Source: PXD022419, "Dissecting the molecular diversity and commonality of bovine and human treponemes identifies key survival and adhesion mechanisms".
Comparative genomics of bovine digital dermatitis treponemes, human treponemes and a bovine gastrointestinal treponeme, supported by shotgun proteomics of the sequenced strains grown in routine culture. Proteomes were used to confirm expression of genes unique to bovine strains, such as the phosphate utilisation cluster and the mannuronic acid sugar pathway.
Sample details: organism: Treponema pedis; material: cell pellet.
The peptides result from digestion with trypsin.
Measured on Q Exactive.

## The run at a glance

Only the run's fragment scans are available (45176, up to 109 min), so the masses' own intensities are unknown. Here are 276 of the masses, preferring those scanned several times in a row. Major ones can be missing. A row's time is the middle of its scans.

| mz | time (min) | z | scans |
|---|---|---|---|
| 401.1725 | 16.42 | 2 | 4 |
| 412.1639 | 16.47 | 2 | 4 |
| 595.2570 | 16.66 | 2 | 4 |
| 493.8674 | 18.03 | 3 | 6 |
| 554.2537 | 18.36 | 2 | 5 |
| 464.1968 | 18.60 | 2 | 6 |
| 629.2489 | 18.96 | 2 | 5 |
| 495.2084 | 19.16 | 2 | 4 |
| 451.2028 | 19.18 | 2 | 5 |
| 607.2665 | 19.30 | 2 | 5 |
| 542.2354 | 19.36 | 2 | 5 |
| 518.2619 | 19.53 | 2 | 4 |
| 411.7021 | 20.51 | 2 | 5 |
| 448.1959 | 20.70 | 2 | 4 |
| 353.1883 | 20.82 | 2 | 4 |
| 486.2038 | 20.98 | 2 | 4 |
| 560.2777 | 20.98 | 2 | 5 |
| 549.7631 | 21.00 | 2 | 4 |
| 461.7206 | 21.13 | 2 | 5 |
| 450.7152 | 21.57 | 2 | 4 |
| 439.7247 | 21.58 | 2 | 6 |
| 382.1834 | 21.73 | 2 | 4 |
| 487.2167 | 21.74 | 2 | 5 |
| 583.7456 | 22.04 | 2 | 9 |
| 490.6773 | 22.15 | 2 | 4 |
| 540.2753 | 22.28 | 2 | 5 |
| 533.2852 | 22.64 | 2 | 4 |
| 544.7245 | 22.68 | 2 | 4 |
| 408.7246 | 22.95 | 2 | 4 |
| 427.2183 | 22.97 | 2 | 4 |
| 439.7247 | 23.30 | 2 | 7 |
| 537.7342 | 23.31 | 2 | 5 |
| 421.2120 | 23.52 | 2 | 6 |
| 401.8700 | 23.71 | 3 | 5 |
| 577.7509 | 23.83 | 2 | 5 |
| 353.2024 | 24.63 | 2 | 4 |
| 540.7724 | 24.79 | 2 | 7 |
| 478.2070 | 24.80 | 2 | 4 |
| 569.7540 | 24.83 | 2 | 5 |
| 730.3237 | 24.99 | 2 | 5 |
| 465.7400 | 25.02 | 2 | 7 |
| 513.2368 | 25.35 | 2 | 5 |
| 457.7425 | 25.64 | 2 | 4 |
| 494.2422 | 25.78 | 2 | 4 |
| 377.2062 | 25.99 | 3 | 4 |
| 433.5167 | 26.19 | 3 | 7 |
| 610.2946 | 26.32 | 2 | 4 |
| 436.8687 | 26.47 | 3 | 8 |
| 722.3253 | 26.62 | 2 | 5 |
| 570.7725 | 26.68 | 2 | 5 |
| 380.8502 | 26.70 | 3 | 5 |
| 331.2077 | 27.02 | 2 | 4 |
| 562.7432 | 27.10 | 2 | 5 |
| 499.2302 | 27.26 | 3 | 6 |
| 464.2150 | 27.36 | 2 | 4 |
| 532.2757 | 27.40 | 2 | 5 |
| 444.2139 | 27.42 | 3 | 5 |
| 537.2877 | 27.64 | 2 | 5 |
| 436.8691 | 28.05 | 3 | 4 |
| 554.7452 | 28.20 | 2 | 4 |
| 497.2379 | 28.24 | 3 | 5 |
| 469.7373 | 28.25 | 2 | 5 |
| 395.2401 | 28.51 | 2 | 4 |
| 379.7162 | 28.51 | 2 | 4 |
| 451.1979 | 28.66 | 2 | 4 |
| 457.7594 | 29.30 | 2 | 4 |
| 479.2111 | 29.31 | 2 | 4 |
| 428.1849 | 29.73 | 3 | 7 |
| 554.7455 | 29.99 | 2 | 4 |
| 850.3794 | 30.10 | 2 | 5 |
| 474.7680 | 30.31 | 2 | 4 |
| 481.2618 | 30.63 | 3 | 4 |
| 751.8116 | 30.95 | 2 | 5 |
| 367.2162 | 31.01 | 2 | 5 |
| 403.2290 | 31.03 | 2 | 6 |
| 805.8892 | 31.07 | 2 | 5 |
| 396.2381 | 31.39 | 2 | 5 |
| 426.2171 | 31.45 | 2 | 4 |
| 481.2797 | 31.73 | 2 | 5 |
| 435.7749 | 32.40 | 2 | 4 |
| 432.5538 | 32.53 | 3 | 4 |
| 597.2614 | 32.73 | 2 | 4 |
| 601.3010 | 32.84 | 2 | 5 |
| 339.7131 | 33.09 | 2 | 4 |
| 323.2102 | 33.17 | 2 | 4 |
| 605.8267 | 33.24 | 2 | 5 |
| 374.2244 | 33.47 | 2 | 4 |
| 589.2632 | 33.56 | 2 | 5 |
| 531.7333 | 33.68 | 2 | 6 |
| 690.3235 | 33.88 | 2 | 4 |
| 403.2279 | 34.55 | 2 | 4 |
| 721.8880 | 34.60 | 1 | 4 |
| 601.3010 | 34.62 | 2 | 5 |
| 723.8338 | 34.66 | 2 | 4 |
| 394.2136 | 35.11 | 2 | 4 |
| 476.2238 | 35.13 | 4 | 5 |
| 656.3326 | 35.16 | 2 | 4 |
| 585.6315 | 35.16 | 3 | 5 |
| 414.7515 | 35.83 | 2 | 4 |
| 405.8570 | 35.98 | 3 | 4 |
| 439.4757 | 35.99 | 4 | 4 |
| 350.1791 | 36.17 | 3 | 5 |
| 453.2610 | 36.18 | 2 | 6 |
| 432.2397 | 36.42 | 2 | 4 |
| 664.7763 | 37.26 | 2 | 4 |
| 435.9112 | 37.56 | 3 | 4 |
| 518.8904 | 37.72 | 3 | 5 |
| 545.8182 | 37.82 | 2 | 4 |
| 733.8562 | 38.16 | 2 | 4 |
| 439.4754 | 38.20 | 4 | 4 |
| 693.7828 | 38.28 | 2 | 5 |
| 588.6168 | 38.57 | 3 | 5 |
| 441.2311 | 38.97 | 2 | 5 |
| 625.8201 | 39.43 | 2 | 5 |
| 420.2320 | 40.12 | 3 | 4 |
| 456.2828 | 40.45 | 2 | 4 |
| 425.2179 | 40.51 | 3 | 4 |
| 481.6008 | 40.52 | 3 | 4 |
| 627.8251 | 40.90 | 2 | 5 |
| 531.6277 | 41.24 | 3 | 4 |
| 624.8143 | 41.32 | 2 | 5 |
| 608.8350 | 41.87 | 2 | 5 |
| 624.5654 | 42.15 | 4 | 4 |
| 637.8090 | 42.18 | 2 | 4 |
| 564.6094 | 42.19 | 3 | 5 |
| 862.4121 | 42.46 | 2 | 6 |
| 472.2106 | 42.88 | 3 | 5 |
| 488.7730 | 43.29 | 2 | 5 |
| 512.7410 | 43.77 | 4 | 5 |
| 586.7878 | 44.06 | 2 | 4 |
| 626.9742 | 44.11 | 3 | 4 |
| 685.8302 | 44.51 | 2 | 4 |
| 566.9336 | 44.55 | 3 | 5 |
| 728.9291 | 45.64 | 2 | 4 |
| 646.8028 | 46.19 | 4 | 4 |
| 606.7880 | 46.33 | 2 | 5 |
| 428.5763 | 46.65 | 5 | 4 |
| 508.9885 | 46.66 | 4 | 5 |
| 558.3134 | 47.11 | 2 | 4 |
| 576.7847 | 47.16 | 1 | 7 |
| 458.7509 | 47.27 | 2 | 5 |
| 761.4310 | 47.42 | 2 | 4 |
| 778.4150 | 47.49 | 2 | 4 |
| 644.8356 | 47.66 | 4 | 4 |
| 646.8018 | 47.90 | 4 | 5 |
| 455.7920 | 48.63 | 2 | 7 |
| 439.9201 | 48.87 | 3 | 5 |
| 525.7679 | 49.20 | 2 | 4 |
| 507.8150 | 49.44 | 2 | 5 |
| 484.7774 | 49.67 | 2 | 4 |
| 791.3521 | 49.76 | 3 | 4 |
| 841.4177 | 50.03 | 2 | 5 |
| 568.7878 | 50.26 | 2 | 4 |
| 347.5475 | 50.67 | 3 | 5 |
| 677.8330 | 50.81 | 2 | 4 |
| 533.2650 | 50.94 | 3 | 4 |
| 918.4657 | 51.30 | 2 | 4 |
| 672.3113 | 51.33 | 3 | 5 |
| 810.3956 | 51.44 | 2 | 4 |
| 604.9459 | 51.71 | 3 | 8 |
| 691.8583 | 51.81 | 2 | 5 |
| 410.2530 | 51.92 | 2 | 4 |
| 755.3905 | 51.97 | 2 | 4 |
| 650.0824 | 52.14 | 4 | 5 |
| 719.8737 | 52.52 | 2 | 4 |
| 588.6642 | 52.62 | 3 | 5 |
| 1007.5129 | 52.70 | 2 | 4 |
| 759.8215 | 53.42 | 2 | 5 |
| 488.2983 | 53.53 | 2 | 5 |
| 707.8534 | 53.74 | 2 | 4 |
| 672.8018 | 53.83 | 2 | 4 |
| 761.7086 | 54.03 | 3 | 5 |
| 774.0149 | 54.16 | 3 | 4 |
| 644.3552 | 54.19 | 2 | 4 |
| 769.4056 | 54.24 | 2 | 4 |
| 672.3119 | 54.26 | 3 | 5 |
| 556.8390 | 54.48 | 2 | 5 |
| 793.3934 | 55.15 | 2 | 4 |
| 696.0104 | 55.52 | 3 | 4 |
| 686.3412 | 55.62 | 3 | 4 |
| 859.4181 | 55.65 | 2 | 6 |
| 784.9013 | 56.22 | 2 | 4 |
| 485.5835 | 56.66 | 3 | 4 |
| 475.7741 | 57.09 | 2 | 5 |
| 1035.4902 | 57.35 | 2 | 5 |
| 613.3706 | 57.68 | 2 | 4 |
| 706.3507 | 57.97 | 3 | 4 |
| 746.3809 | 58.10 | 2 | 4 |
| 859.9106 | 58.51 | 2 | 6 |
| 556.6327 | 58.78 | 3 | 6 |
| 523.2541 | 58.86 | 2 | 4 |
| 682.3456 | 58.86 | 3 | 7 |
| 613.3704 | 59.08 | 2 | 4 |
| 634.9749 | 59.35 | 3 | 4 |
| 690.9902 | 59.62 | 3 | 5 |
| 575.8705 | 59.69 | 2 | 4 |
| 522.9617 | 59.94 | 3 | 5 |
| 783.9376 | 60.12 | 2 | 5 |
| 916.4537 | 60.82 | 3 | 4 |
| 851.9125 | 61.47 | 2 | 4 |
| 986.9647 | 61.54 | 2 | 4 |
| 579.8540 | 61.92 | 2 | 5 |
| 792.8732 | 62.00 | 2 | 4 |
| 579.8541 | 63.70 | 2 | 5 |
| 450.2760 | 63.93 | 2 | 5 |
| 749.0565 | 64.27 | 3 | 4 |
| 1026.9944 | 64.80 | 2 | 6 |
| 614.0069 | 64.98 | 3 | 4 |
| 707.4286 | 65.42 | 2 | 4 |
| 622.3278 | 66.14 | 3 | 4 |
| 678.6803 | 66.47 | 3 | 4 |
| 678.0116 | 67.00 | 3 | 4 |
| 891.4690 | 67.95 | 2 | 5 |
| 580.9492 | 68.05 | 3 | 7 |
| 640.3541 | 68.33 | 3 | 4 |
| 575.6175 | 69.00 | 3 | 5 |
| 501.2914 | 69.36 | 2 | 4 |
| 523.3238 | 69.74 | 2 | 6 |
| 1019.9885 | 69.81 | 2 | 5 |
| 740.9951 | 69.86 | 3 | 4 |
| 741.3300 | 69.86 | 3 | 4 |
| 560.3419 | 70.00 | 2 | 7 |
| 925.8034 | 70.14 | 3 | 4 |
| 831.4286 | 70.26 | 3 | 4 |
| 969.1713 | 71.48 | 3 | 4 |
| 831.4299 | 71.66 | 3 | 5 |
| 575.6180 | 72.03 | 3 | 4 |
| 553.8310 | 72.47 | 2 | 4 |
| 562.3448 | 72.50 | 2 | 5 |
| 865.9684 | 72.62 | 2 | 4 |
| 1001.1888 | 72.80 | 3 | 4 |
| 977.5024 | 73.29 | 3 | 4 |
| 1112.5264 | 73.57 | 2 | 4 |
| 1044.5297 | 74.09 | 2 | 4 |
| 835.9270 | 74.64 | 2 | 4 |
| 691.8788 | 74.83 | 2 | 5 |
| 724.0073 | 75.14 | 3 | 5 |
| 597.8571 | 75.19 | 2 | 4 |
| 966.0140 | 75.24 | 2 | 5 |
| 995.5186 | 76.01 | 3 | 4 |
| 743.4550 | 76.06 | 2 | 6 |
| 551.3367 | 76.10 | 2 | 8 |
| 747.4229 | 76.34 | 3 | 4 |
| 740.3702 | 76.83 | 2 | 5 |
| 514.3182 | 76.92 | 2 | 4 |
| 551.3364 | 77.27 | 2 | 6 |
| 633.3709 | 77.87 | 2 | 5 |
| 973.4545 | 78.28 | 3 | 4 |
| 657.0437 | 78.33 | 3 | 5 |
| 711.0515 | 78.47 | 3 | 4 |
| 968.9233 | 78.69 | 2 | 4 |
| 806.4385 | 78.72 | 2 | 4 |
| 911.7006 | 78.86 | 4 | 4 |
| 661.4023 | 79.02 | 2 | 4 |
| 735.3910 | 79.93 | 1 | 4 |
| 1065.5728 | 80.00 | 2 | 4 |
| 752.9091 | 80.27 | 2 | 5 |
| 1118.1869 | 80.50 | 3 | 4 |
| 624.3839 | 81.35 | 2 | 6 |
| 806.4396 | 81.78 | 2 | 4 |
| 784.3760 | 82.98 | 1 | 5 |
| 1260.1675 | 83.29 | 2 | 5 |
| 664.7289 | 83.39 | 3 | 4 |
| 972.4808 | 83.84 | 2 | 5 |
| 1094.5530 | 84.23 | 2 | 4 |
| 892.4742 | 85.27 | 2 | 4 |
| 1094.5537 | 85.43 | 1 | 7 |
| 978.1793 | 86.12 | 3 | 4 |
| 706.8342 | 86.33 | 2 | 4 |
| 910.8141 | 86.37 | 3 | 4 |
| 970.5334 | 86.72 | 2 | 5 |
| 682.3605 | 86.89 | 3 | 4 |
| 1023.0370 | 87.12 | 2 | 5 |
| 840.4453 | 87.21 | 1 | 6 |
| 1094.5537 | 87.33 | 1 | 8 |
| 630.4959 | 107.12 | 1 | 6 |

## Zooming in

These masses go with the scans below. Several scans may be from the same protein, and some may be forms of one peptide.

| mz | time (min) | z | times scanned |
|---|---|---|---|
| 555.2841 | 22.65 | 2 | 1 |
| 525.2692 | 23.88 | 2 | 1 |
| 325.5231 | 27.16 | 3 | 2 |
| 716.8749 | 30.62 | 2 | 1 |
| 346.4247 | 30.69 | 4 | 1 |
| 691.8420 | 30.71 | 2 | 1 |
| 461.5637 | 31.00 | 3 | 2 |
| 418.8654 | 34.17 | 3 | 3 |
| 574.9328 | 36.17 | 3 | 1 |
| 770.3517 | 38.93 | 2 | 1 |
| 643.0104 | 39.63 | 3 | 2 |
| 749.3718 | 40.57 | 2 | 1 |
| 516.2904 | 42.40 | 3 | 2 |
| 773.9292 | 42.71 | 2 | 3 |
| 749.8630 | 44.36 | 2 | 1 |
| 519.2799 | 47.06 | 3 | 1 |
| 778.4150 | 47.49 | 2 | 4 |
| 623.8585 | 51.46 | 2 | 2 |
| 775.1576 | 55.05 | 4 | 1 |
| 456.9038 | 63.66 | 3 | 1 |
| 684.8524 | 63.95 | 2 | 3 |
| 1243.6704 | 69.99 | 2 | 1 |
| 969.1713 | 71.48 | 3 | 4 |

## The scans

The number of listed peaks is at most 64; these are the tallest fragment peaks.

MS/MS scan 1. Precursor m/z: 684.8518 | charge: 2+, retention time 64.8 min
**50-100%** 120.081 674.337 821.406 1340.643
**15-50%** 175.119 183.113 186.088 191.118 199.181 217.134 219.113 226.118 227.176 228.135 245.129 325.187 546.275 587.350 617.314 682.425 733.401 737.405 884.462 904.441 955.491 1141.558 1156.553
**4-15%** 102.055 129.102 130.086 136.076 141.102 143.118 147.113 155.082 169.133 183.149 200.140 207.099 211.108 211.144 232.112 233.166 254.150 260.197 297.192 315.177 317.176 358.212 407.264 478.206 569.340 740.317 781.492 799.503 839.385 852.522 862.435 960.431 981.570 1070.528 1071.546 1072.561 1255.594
Peptide call: INADAFGSWFIK
Probability: 0.99
Source protein: Glycine cleavage system H protein (gcvH, S6A8S1, Treponema pedis)
Explained peaks: [(147.113, "y1"), (260.197, "y2"), (407.264, "y3"), (737.405, "y6"), (884.462, "y7"), (955.491, "y8"), (1070.528, "y9"), (1141.558, "y10"), (1255.594, "y11"), (228.135, "b2"), (129.102, "y1-18"), (130.086, "y1-17"), (211.108, "b2-17"), (200.140, "a2"), (478.206, "int. FGSW"), (120.081, "Imm-F")]

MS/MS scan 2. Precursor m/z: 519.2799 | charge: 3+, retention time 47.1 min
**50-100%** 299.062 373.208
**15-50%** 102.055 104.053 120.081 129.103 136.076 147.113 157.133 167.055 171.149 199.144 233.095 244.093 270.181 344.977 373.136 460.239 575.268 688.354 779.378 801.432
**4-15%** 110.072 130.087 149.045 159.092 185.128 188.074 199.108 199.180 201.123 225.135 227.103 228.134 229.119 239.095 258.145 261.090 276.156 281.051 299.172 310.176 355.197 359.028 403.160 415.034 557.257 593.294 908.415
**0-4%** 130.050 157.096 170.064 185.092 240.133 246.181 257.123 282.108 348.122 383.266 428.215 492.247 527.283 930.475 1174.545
Peptide call: VVAINEELLDSPEK
Probability: 0.99
Source protein: Glycine cleavage system H protein (gcvH, S6A8S1, Treponema pedis)
Explained peaks: [(147.113, "y1"), (276.156, "y2"), (373.208, "y3"), (460.239, "y4"), (575.268, "y5"), (688.354, "y6"), (801.432, "y7"), (930.475, "y8"), (199.144, "b2"), (270.181, "b3"), (383.266, "b4"), (129.103, "y1-18"), (130.087, "y1-17"), (258.145, "y2-18"), (355.197, "y3-18"), (557.257, "y5-18"), (171.149, "a2"), (299.172, "int. AIN"), (373.136, "int. NEE"), (428.215, "int. AINE"), (102.055, "Imm-E")]
Probable co-eluting peptide: MEWTDMVK [z=2] - y2 246.181, b2 261.090, y4 492.247, y5 593.294, y6 779.378, y7 908.415

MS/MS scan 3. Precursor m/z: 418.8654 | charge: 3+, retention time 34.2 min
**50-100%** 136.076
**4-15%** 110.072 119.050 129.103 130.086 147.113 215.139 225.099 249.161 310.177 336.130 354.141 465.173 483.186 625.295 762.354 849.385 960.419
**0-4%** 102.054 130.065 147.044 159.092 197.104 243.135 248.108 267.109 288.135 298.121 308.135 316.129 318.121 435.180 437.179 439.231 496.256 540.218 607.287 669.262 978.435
Peptide call: YLESHEWYK
Probability: 0.99
Source protein: Glycine cleavage system H protein (gcvH, S6A8S1, Treponema pedis)
Explained peaks: [(147.113, "y1"), (310.177, "y2"), (496.256, "y3"), (625.295, "y4"), (762.354, "y5"), (849.385, "y6"), (978.435, "y7"), (129.103, "y1-18"), (130.086, "y1-17"), (607.287, "y4-18"), (960.419, "y7-18"), (249.161, "a2"), (197.104, "int. SH-28"), (215.139, "int. LE-28"), (225.099, "int. SH"), (243.135, "int. LE"), (267.109, "int. HE"), (288.135, "int. EW-28"), (298.121, "int. EW-18"), (316.129, "int. EW"), (336.130, "int. ESH-18"), (354.141, "int. ESH"), (483.186, "int. ESHE"), (540.218, "int. SHEW"), (102.054, "Imm-E"), (110.072, "Imm-H"), (136.076, "Imm-Y"), (159.092, "Imm-W")]

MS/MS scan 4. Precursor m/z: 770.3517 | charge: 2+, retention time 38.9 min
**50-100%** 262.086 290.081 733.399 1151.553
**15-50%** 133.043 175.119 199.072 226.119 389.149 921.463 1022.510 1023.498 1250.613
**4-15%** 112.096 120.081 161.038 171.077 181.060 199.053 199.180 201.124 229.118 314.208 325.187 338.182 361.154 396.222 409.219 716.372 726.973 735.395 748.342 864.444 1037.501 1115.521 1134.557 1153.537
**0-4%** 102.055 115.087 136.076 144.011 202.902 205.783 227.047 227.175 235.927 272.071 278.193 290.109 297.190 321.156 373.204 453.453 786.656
Peptide call: C(cam)EVETGMPQVAYR
Probability: 0.99
Source protein: Elongation factor G (fusA-2, S6A423, Treponema pedis)
Explained peaks: [(175.119, "y1"), (338.182, "y2"), (409.219, "y3"), (733.399, "y6"), (864.444, "y7"), (921.463, "y8"), (1022.510, "y9"), (1151.553, "y10"), (1250.613, "y11"), (290.081, "b2"), (389.149, "b3"), (321.156, "y2-17"), (716.372, "y6-17"), (272.071, "b2-18"), (133.043, "a1"), (262.086, "a2"), (361.154, "a3"), (201.124, "int. EV-28"), (226.119, "int. PQ"), (229.118, "int. EV"), (325.187, "int. PQV"), (396.222, "int. PQVA"), (102.055, "Imm-E"), (136.076, "Imm-Y")]

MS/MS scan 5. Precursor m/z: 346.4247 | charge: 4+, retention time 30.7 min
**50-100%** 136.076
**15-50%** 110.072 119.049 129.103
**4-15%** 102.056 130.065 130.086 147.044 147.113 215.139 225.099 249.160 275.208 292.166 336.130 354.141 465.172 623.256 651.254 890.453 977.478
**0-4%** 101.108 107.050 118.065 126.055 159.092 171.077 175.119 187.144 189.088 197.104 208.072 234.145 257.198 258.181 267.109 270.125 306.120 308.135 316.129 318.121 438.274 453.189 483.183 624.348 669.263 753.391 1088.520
Against scan 3, the neutral mass is about 128.10 Da heavier. Recurring here: scan 3's y1. Shifted by that mass: that scan's y2 to 438.274 (y3 here), y3 to 624.348 (y4 here), y4 to 753.391 (y5 here), y5 to 890.453 (y6 here), y6 to 977.478 (y7 here).
Peptide call: YLESHEWYKK
Probability: 0.99
Source protein: Glycine cleavage system H protein (gcvH, S6A8S1, Treponema pedis)
Explained peaks: [(147.113, "y1"), (275.208, "y2"), (438.274, "y3"), (624.348, "y4"), (753.391, "y5"), (890.453, "y6"), (977.478, "y7"), (129.103, "y1-18"), (130.086, "y1-17"), (257.198, "y2-18"), (258.181, "y2-17"), (1088.520, "y8-18"), (249.160, "a2"), (197.104, "int. SH-28"), (225.099, "int. SH"), (267.109, "int. HE"), (292.166, "int. YK"), (316.129, "int. EW"), (336.130, "int. ESH-18"), (354.141, "int. ESH"), (453.189, "int. HEW"), (483.183, "int. ESHE"), (101.108, "Imm-K"), (102.056, "Imm-E"), (110.072, "Imm-H"), (136.076, "Imm-Y"), (159.092, "Imm-W")]

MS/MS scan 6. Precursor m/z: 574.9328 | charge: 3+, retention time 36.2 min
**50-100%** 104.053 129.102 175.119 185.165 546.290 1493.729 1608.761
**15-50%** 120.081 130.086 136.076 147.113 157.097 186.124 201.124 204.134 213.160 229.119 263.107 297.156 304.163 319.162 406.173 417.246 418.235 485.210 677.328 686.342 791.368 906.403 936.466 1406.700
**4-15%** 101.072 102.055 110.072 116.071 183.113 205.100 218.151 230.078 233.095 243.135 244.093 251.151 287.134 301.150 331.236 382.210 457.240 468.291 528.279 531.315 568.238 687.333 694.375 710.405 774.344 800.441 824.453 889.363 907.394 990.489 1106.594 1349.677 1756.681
Peptide call: GKDGVGATMDNMELER
Probability: 0.99
Source protein: Elongation factor G (fusA-2, S6A423, Treponema pedis)
Explained peaks: [(175.119, "y1"), (304.163, "y2"), (417.246, "y3"), (546.290, "y4"), (677.328, "y5"), (791.368, "y6"), (906.403, "y7"), (186.124, "b2"), (301.150, "b3"), (457.240, "b5"), (686.342, "b8"), (287.134, "y2-17"), (528.279, "y4-18"), (774.344, "y6-17"), (889.363, "y7-17"), (102.055, "Imm-E"), (104.053, "Imm-M")]
Probable co-eluting peptide: IDSGGGEVFASEEIRR [z=3] - b2 229.119, y9 1106.594, y12 1349.677, y13 1406.700, y14 1493.729, y15 1608.761

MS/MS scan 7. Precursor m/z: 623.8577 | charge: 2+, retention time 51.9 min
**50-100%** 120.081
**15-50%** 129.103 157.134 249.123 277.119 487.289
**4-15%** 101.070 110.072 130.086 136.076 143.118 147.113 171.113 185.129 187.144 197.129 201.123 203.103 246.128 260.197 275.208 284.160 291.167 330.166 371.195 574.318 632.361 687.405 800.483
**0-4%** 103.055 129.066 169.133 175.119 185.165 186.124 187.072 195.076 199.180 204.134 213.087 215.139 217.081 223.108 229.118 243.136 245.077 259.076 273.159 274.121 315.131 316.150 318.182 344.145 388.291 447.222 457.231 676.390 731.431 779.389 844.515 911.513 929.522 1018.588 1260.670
Peptide call: AVFEIISPVSGK
Probability: 0.99
Source protein: Glycine cleavage system H protein (gcvH, S6A8S1, Treponema pedis)
Explained peaks: [(147.113, "y1"), (204.134, "y2"), (291.167, "y3"), (487.289, "y5"), (574.318, "y6"), (687.405, "y7"), (800.483, "y8"), (929.522, "y9"), (171.113, "b2"), (318.182, "b3"), (447.222, "b4"), (129.103, "y1-18"), (130.086, "y1-17"), (186.124, "y2-18"), (273.159, "y3-18"), (911.513, "y9-18"), (143.118, "a2"), (169.133, "int. PV-28"), (197.129, "int. PV"), (201.123, "int. IS"), (215.139, "int. EI-28"), (243.136, "int. EI"), (249.123, "int. FE-28"), (277.119, "int. FE"), (284.160, "int. SPV"), (371.195, "int. SPVS"), (120.081, "Imm-F")]
Probable co-eluting peptide: ALFEM(ox)TGEQIVDEIKK [z=3] - b2 185.129, y2 275.208, y3 388.291, y5 632.361, y6 731.431, y7 844.515

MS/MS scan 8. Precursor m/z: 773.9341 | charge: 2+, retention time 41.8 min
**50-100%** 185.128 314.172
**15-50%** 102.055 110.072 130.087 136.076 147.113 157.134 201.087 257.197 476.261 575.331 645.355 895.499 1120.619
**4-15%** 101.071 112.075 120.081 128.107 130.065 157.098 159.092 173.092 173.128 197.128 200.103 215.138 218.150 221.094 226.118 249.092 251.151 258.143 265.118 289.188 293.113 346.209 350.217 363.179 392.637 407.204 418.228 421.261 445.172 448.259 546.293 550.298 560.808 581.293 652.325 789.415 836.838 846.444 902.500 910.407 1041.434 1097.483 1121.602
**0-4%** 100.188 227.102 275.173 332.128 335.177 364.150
Peptide call: LAEIPQHLVAEAQK
Probability: 0.99
Source protein: Elongation factor G (fusA-2, S6A423, Treponema pedis)
Explained peaks: [(147.113, "y1"), (275.173, "y2"), (346.209, "y3"), (546.293, "y5"), (645.355, "y6"), (895.499, "y8"), (448.259, "y8^2"), (1120.619, "y10"), (560.808, "y10^2"), (185.128, "b2"), (314.172, "b3"), (789.415, "b7"), (902.500, "b8"), (130.087, "y1-17"), (258.143, "y2-17"), (157.134, "a2"), (173.092, "int. AE-28"), (200.103, "int. AQ"), (201.087, "int. AE"), (226.118, "int. PQ"), (251.151, "int. HL"), (350.217, "int. HLV"), (363.179, "int. PQH"), (476.261, "int. IPQH"), (575.331, "int. PQHLV"), (101.071, "Imm-Q"), (102.055, "Imm-E"), (110.072, "Imm-H")]

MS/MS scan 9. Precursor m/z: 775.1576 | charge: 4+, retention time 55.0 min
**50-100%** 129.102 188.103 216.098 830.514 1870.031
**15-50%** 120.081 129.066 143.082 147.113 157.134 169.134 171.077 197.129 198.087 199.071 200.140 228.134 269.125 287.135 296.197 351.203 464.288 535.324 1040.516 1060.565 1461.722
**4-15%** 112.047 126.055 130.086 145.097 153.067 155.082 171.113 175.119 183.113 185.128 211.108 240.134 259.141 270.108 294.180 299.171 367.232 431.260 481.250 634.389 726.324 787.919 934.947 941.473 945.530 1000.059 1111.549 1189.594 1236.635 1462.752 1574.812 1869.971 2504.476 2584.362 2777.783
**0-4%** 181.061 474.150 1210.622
Peptide call: NTALNLDDNEKPVVLGSKEDDPVVALGFK
Probability: 0.99
Source protein: Elongation factor G (fusA-2, S6A423, Treponema pedis)
Explained peaks: [(147.113, "y1"), (294.180, "y2"), (351.203, "y3"), (464.288, "y4"), (535.324, "y5"), (634.389, "y6"), (367.232, "y7^2"), (830.514, "y8"), (945.530, "y9"), (1060.565, "y10"), (1189.594, "y11"), (1574.812, "y15"), (787.919, "y15^2"), (1870.031, "y18"), (2584.362, "y24"), (216.098, "b2"), (287.135, "b3"), (129.102, "y1-18"), (130.086, "y1-17"), (198.087, "b2-18"), (199.071, "b2-17"), (269.125, "b3-18"), (270.108, "b3-17"), (188.103, "a2"), (259.141, "a3"), (157.134, "int. AL-28"), (169.134, "int. PV-28"), (171.113, "int. LG"), (185.128, "int. AL"), (197.129, "int. PV"), (200.140, "int. LN-28"), (228.134, "int. LN"), (296.197, "int. PVV"), (299.171, "int. ALN"), (474.150, "int. DDNE"), (120.081, "Imm-F")]

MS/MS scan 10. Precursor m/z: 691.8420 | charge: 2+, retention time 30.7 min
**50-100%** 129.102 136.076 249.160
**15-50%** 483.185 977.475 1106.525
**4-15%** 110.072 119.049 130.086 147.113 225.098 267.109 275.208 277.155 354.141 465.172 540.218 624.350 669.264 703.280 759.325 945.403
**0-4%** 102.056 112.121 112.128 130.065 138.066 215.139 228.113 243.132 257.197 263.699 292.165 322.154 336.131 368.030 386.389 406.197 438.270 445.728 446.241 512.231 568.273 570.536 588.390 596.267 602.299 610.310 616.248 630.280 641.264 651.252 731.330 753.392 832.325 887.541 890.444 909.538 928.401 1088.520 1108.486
Same neutral mass as scan 5, at another charge and at about the same time. Recurring here: scan 5's y1, y2, y3, y4, y5, y6 and y7.
Peptide call: YLESHEWYKK
Probability: 0.99
Source protein: Glycine cleavage system H protein (gcvH, S6A8S1, Treponema pedis)
Explained peaks: [(147.113, "y1"), (275.208, "y2"), (438.270, "y3"), (624.350, "y4"), (753.392, "y5"), (890.444, "y6"), (445.728, "y6^2"), (977.475, "y7"), (1106.525, "y8"), (610.310, "y9^2"), (277.155, "b2"), (406.197, "b3"), (630.280, "b5"), (759.325, "b6"), (945.403, "b7"), (1108.486, "b8"), (129.102, "y1-18"), (130.086, "y1-17"), (257.197, "y2-18"), (1088.520, "y8-18"), (249.160, "a2"), (731.330, "a6"), (215.139, "int. LE-28"), (225.098, "int. SH"), (243.132, "int. LE"), (267.109, "int. HE"), (292.165, "int. YK"), (336.131, "int. ESH-18"), (354.141, "int. ESH"), (483.185, "int. ESHE"), (540.218, "int. SHEW"), (616.248, "int. HEWY"), (102.056, "Imm-E"), (110.072, "Imm-H"), (136.076, "Imm-Y")]

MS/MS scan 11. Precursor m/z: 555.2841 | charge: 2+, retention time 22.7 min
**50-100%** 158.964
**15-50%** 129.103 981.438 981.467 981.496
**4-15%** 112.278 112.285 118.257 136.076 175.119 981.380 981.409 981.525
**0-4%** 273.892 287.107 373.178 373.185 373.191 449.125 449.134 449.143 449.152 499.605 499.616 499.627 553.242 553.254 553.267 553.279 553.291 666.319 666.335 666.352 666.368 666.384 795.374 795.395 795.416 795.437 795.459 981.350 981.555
Peptide call: KGEELYNTR
Probability: 0.99
Source protein: Elongation factor G (fusA-2, S6A423, Treponema pedis)
Explained peaks: [(175.119, "y1"), (553.267, "y4"), (666.352, "y5"), (795.395, "y6"), (981.467, "y8"), (373.185, "y3-17"), (136.076, "Imm-Y")]

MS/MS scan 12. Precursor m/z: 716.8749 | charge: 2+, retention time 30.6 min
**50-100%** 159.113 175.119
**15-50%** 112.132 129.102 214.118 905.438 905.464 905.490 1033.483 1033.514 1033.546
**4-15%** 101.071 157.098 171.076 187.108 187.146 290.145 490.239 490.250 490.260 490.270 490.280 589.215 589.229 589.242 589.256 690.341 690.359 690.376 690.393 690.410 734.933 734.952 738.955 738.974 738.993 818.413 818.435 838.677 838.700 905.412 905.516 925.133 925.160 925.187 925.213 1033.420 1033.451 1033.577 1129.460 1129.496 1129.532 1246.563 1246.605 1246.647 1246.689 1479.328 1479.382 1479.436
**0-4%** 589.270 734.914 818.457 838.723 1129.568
Peptide call: SVGGVQSQSITVDR
Probability: 0.99
Source protein: Elongation factor G (fusA-2, S6A423, Treponema pedis)
Explained peaks: [(175.119, "y1"), (290.145, "y2"), (490.260, "y4"), (690.376, "y6"), (818.435, "y7"), (905.464, "y8"), (1033.514, "y9"), (1246.647, "y12"), (187.108, "b2"), (159.113, "a2"), (214.118, "int. VGG"), (101.071, "Imm-Q")]

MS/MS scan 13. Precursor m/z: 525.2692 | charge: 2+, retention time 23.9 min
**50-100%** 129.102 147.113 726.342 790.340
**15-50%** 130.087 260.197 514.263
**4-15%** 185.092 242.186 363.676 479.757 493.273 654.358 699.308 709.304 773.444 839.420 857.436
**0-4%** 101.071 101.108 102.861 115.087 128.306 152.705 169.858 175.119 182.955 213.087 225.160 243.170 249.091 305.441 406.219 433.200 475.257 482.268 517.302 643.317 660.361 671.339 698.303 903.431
Peptide call: M(ox)EIREDLK
Probability: 0.70
Close rivals: anything else (confidence 0.30)
Source protein: Glycine cleavage system H protein (gcvH, S6A8S1, Treponema pedis), if the peptide is right
Explained peaks: [(147.113, "y1"), (260.197, "y2"), (660.361, "y5"), (773.444, "y6"), (790.340, "b6"), (903.431, "b7"), (129.102, "y1-18"), (130.087, "y1-17"), (242.186, "y2-18"), (243.170, "y2-17"), (213.087, "b2-64"), (726.342, "b6-64"), (839.420, "b7-64"), (249.091, "a2"), (493.273, "prec-64^2"), (514.263, "int. IRED"), (101.108, "Imm-K")]

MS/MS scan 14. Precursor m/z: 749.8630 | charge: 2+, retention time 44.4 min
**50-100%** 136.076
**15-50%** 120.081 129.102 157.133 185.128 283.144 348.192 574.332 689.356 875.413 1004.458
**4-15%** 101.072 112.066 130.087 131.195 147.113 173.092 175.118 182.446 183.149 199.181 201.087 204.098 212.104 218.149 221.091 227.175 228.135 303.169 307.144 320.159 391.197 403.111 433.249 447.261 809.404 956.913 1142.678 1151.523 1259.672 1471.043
Peptide call: AIYFEGEN(deam)GTQIR
Probability: 0.99
Source protein: Elongation factor G (fusA-2, S6A423, Treponema pedis)
Explained peaks: [(175.118, "y1"), (574.332, "y5"), (689.356, "y6"), (875.413, "y8"), (1004.458, "y9"), (1151.523, "y10"), (185.128, "b2"), (348.192, "b3"), (157.133, "a2"), (101.072, "Imm-Q"), (120.081, "Imm-F"), (136.076, "Imm-Y")]

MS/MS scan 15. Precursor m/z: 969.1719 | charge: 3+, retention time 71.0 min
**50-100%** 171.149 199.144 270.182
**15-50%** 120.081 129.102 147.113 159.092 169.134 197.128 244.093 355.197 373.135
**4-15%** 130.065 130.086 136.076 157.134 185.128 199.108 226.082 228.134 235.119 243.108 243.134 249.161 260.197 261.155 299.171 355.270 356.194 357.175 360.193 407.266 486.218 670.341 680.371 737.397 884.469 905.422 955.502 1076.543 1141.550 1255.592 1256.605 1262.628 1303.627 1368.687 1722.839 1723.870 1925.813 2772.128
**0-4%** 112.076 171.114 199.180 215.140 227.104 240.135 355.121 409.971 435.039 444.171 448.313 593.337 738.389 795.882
Relative to scan 2, this peptide measures about 1349.68 Da heavier. Shared peaks include that scan's b2, b3 and y1.
Peptide call: VVAINEELLDSPEKINADAFGSWFIK
Probability: 0.99
Source protein: Glycine cleavage system H protein (gcvH, S6A8S1, Treponema pedis)
Explained peaks: [(147.113, "y1"), (260.197, "y2"), (407.266, "y3"), (593.337, "y4"), (680.371, "y5"), (737.397, "y6"), (884.469, "y7"), (955.502, "y8"), (1141.550, "y10"), (1255.592, "y11"), (1368.687, "y12"), (199.144, "b2"), (270.182, "b3"), (129.102, "y1-18"), (130.086, "y1-17"), (360.193, "y6-18^2"), (1076.543, "b20-17^2"), (171.149, "a2"), (157.134, "int. AI-28"), (171.114, "int. VA"), (185.128, "int. AI"), (199.108, "int. PE-28"), (215.140, "int. EL-28"), (226.082, "int. NE-18"), (227.104, "int. PE"), (228.134, "int. IN"), (243.134, "int. EL"), (244.093, "int. NE"), (299.171, "int. AIN"), (355.197, "int. PEK"), (357.175, "int. INE"), (373.135, "int. NEE"), (486.218, "int. INEE"), (120.081, "Imm-F"), (159.092, "Imm-W"), (1256.605, "y11+i")]

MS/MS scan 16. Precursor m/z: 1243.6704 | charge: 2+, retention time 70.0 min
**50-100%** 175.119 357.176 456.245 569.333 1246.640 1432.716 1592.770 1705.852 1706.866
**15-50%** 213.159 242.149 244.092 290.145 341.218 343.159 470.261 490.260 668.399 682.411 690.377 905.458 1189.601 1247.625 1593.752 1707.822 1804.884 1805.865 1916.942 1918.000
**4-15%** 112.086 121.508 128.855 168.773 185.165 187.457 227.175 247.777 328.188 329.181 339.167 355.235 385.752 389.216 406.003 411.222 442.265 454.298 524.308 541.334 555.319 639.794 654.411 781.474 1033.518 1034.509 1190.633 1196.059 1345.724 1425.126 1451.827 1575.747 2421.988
Compared with scan 12, the neutral mass is about 1053.59 Da heavier. Shared peaks include that scan's y1, y2, y4, y6, y8, y9 and y12.
Peptide call: VLDGAILVLC(cam)SVGGVQSQSITVDR
Probability: 0.99
Source protein: Elongation factor G (fusA-2, S6A423, Treponema pedis)
Explained peaks: [(175.119, "y1"), (290.145, "y2"), (389.216, "y3"), (490.260, "y4"), (690.377, "y6"), (905.458, "y8"), (1033.518, "y9"), (1189.601, "y11"), (1246.640, "y12"), (1345.724, "y13"), (1432.716, "y14"), (1592.770, "y15"), (1705.852, "y16"), (1918.000, "y18"), (213.159, "b2"), (328.188, "b3"), (456.245, "b5"), (569.333, "b6"), (682.411, "b7"), (781.474, "b8"), (1575.747, "y15-17"), (185.165, "a2"), (541.334, "a6"), (227.175, "int. IL"), (242.149, "int. GAI"), (244.092, "int. DGA"), (329.181, "int. QSI"), (355.235, "int. GAIL"), (357.176, "int. LDGA"), (112.086, "Imm-R-17"), (1706.866, "y16+i")]

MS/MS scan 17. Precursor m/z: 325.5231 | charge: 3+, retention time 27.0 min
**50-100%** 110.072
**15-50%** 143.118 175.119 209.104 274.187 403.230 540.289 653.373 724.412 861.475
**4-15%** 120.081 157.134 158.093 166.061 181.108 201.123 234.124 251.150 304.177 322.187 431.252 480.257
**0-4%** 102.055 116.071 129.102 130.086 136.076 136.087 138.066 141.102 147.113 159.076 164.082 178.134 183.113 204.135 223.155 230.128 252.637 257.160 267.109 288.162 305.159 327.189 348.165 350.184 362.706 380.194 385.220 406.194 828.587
Peptide call: IHALHEVR
Probability: 0.70
Close rivals: IHAIHEVR (confidence 0.25)
Source protein: Elongation factor G (fusA-2, S6A423, Treponema pedis)
Explained peaks, assuming the first: [(175.119, "y1"), (274.187, "y2"), (403.230, "y3"), (540.289, "y4"), (653.373, "y5"), (327.189, "y5^2"), (724.412, "y6"), (362.706, "y6^2"), (861.475, "y7"), (251.150, "b2"), (322.187, "b3"), (158.093, "y1-17"), (257.160, "y2-17"), (385.220, "y3-18"), (304.177, "b3-18"), (223.155, "a2"), (181.108, "int. HA-28"), (209.104, "int. HA"), (267.109, "int. HE"), (380.194, "int. LHE"), (102.055, "Imm-E"), (110.072, "Imm-H")]

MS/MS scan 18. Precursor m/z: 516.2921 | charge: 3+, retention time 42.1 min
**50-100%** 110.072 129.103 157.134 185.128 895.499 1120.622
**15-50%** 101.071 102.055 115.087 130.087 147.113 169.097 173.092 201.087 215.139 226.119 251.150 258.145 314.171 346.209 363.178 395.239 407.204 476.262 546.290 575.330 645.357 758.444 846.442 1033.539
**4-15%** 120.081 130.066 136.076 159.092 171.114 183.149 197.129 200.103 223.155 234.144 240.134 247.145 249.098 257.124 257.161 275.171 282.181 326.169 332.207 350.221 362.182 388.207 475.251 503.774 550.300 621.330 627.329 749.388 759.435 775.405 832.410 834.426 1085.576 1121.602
Same neutral mass as scan 8, in a different charge state and at about the same time. The peaks in common include scan 8's b2, b3, y1, y2, y3, y5, y6 and y8.
Peptide call: LAEIPQHLVAEAQK
Probability: 0.99
Source protein: Elongation factor G (fusA-2, S6A423, Treponema pedis)
Explained peaks: [(147.113, "y1"), (275.171, "y2"), (346.209, "y3"), (475.251, "y4"), (546.290, "y5"), (645.357, "y6"), (758.444, "y7"), (895.499, "y8"), (185.128, "b2"), (314.171, "b3"), (129.103, "y1-18"), (130.087, "y1-17"), (257.161, "y2-18"), (258.145, "y2-17"), (503.774, "y9-17^2"), (157.134, "a2"), (171.114, "int. VA"), (173.092, "int. AE-28"), (200.103, "int. AQ"), (201.087, "int. AE"), (223.155, "int. HL-28"), (226.119, "int. PQ"), (251.150, "int. HL"), (350.221, "int. HLV"), (363.178, "int. PQH"), (476.262, "int. IPQH"), (575.330, "int. PQHLV"), (101.071, "Imm-Q"), (102.055, "Imm-E"), (110.072, "Imm-H")]

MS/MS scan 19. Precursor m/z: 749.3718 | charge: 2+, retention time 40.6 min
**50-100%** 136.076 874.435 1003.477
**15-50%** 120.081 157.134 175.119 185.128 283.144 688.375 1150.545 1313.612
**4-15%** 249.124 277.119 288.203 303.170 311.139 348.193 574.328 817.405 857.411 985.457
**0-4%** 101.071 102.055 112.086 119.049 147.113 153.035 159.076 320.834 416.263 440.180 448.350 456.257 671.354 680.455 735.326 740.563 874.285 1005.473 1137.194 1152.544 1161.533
Against scan 14, this peptide measures about 0.98 Da lighter. Recurring here: scan 14's b2, b3, y1 and y5. Moved by the same mass: that scan's y6 to 688.375, y8 to 874.435, y9 to 1003.477, y10 to 1150.545.
Peptide call: AIYFEGENGTQIR
Probability: 0.99
Source protein: Elongation factor G (fusA-2, S6A423, Treponema pedis)
Explained peaks: [(175.119, "y1"), (288.203, "y2"), (416.263, "y3"), (574.328, "y5"), (688.375, "y6"), (817.405, "y7"), (874.435, "y8"), (1003.477, "y9"), (1150.545, "y10"), (1313.612, "y11"), (185.128, "b2"), (348.193, "b3"), (671.354, "y6-17"), (857.411, "y8-17"), (985.457, "y9-18"), (157.134, "a2"), (159.076, "int. GT"), (249.124, "int. FE-28"), (277.119, "int. FE"), (283.144, "int. YF-28"), (311.139, "int. YF"), (440.180, "int. YFE"), (101.071, "Imm-Q"), (102.055, "Imm-E"), (112.086, "Imm-R-17"), (120.081, "Imm-F"), (136.076, "Imm-Y")]

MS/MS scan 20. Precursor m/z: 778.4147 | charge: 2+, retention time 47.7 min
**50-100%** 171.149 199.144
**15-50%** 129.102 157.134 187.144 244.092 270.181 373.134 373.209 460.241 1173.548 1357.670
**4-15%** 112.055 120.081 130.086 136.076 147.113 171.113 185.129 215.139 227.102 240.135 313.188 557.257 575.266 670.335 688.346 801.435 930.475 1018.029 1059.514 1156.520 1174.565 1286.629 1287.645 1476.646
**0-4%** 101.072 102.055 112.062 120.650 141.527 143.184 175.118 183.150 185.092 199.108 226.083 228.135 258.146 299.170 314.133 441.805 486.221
Same neutral mass as scan 2, in a different charge state. Shared peaks include scan 2's b3, y1, y3, y4, y5, y6, y7 and y8.
Peptide call: VVAINEELLDSPEK
Probability: 0.99
Source protein: Glycine cleavage system H protein (gcvH, S6A8S1, Treponema pedis)
Explained peaks: [(147.113, "y1"), (373.209, "y3"), (460.241, "y4"), (575.266, "y5"), (688.346, "y6"), (801.435, "y7"), (930.475, "y8"), (1059.514, "y9"), (1173.548, "y10"), (1286.629, "y11"), (1357.670, "y12"), (199.144, "b2"), (270.181, "b3"), (129.102, "y1-18"), (130.086, "y1-17"), (258.146, "y2-18"), (557.257, "y5-18"), (670.335, "y6-18"), (1156.520, "y10-17"), (171.149, "a2"), (157.134, "int. AI-28"), (171.113, "int. VA"), (185.092, "int. SP"), (185.129, "int. AI"), (199.108, "int. PE-28"), (226.083, "int. NE-18"), (227.102, "int. PE"), (228.135, "int. IN"), (244.092, "int. NE"), (299.170, "int. AIN"), (314.133, "int. SPE"), (373.134, "int. NEE"), (486.221, "int. INEE"), (102.055, "Imm-E")]

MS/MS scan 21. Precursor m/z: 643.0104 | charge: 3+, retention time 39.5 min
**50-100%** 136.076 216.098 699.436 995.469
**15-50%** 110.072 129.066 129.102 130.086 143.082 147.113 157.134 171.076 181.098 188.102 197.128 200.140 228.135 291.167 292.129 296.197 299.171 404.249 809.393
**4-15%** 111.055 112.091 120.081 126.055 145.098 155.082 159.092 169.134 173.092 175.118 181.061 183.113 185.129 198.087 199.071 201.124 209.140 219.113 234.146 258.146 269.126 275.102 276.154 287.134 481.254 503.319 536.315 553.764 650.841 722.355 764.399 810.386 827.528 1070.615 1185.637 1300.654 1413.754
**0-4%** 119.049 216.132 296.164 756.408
Relative to scan 9, this peptide measures about 1170.59 Da lighter. Shared peaks include that scan's b2, b3 and y1. Shifted by that mass: scan 9's y18 to 699.436 (y7 here), y24 to 1413.754 (y13 here).
Peptide call: NTALNLDDNEKPVVLGSK
Probability: 0.99
Source protein: Elongation factor G (fusA-2, S6A423, Treponema pedis)
Explained peaks: [(147.113, "y1"), (234.146, "y2"), (291.167, "y3"), (404.249, "y4"), (503.319, "y5"), (699.436, "y7"), (827.528, "y8"), (1070.615, "y10"), (1185.637, "y11"), (1300.654, "y12"), (650.841, "y12^2"), (1413.754, "y13"), (764.399, "y14^2"), (216.098, "b2"), (287.134, "b3"), (129.102, "y1-18"), (130.086, "y1-17"), (216.132, "y2-18"), (198.087, "b2-18"), (199.071, "b2-17"), (269.126, "b3-18"), (188.102, "a2"), (258.146, "int. LGS"), (296.197, "int. PVV"), (299.171, "int. ALN")]

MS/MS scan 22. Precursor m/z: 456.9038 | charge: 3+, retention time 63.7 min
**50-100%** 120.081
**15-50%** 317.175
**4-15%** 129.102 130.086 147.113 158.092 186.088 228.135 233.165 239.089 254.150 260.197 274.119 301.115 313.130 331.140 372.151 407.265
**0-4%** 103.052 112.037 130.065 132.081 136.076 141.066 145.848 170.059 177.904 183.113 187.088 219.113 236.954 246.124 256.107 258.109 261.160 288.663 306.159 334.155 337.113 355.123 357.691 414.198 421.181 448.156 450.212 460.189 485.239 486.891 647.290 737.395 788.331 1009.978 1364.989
The same neutral mass as scan 1, in a different charge state. Recurring here: scan 1's b2, y1, y2, y3 and y6.
Peptide call: INADAFGSWFIK
Probability: 0.99
Source protein: Glycine cleavage system H protein (gcvH, S6A8S1, Treponema pedis)
Explained peaks: [(147.113, "y1"), (260.197, "y2"), (407.265, "y3"), (737.395, "y6"), (228.135, "b2"), (414.198, "b4"), (485.239, "b5"), (129.102, "y1-18"), (130.086, "y1-17"), (288.663, "y4-17^2"), (158.092, "int. NA-28"), (186.088, "int. NA"), (219.113, "int. AF"), (233.165, "int. FI-28"), (246.124, "int. SW-28"), (256.107, "int. SW-18"), (258.109, "int. ADA"), (261.160, "int. FI"), (274.119, "int. SW"), (301.115, "int. NAD"), (306.159, "int. WF-28"), (313.130, "int. GSW-18"), (331.140, "int. GSW"), (334.155, "int. WF"), (372.151, "int. NADA"), (120.081, "Imm-F")]

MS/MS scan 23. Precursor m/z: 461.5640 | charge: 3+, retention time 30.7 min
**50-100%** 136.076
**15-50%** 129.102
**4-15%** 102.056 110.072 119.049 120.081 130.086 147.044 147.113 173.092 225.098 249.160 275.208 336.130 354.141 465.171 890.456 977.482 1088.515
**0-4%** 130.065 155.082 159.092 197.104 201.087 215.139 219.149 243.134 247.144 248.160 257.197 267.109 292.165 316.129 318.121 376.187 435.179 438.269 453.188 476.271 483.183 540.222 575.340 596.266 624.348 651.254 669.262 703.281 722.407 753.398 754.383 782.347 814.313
The same neutral mass as scan 5, in a different charge state and at about the same time. The peaks in common include that scan's y1, y2, y3, y4, y5, y6 and y7.
Peptide call: YLESHEWYKK
Probability: 0.99
Source protein: Glycine cleavage system H protein (gcvH, S6A8S1, Treponema pedis)
Explained peaks: [(147.113, "y1"), (275.208, "y2"), (438.269, "y3"), (624.348, "y4"), (753.398, "y5"), (890.456, "y6"), (977.482, "y7"), (129.102, "y1-18"), (130.086, "y1-17"), (257.197, "y2-18"), (1088.515, "y8-18"), (249.160, "a2"), (197.104, "int. SH-28"), (215.139, "int. LE-28"), (225.098, "int. SH"), (243.134, "int. LE"), (267.109, "int. HE"), (292.165, "int. YK"), (316.129, "int. EW"), (336.130, "int. ESH-18"), (354.141, "int. ESH"), (435.179, "int. HEW-18"), (453.188, "int. HEW"), (483.183, "int. ESHE"), (540.222, "int. SHEW"), (102.056, "Imm-E"), (110.072, "Imm-H"), (136.076, "Imm-Y"), (159.092, "Imm-W")]

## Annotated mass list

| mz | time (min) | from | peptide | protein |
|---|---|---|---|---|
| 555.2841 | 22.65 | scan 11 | KGEELYNTR | fusA-2 |
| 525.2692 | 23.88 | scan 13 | M(ox)EIREDLK (uncertain) | gcvH, if the peptide is right |
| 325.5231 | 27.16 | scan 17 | IHALHEVR (I or L uncertain) | fusA-2 |
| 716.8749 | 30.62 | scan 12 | SVGGVQSQSITVDR | fusA-2 |
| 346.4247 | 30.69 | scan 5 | YLESHEWYKK | gcvH |
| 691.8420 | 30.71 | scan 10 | YLESHEWYKK | gcvH |
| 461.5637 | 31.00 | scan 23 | YLESHEWYKK | gcvH |
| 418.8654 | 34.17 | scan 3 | YLESHEWYK | gcvH |
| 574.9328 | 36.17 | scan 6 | GKDGVGATMDNMELER | fusA-2 |
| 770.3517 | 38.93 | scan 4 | C(cam)EVETGMPQVAYR | fusA-2 |
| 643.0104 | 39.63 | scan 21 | NTALNLDDNEKPVVLGSK | fusA-2 |
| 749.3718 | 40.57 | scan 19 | AIYFEGENGTQIR | fusA-2 |
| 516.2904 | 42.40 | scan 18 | LAEIPQHLVAEAQK | fusA-2 |
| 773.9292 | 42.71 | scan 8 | LAEIPQHLVAEAQK | fusA-2 |
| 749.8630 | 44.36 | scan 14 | AIYFEGEN(deam)GTQIR | fusA-2 |
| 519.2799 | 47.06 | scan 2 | VVAINEELLDSPEK | gcvH |
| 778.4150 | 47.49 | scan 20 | VVAINEELLDSPEK | gcvH |
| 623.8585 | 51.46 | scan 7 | AVFEIISPVSGK | gcvH |
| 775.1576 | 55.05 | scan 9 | NTALNLDDNEKPVVLGSKEDDPVVALGFK | fusA-2 |
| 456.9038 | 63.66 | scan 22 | INADAFGSWFIK | gcvH |
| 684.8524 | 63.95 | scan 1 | INADAFGSWFIK | gcvH |
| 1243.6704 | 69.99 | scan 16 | VLDGAILVLC(cam)SVGGVQSQSITVDR | fusA-2 |
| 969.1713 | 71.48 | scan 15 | VVAINEELLDSPEKINADAFGSWFIK | gcvH |

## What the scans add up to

- Scans 1, 2, 3, 5, 7, 10, 15, 20, 22 and 23: 6 peptides of Glycine cleavage system H protein (gcvH, S6A8S1, Treponema pedis). These scans cover residues 9-18 and 64-101 of its 122 residues. Scan 13 may belong here too.
- Scans 4, 6, 8, 9, 11, 12, 14, 16, 17, 18, 19 and 21: 10 peptides of Elongation factor G (fusA-2, S6A423, Treponema pedis). These scans cover residues 35-58, 99-122, 184-210, 286-314, 335-343 and 468-480 of its 695 residues.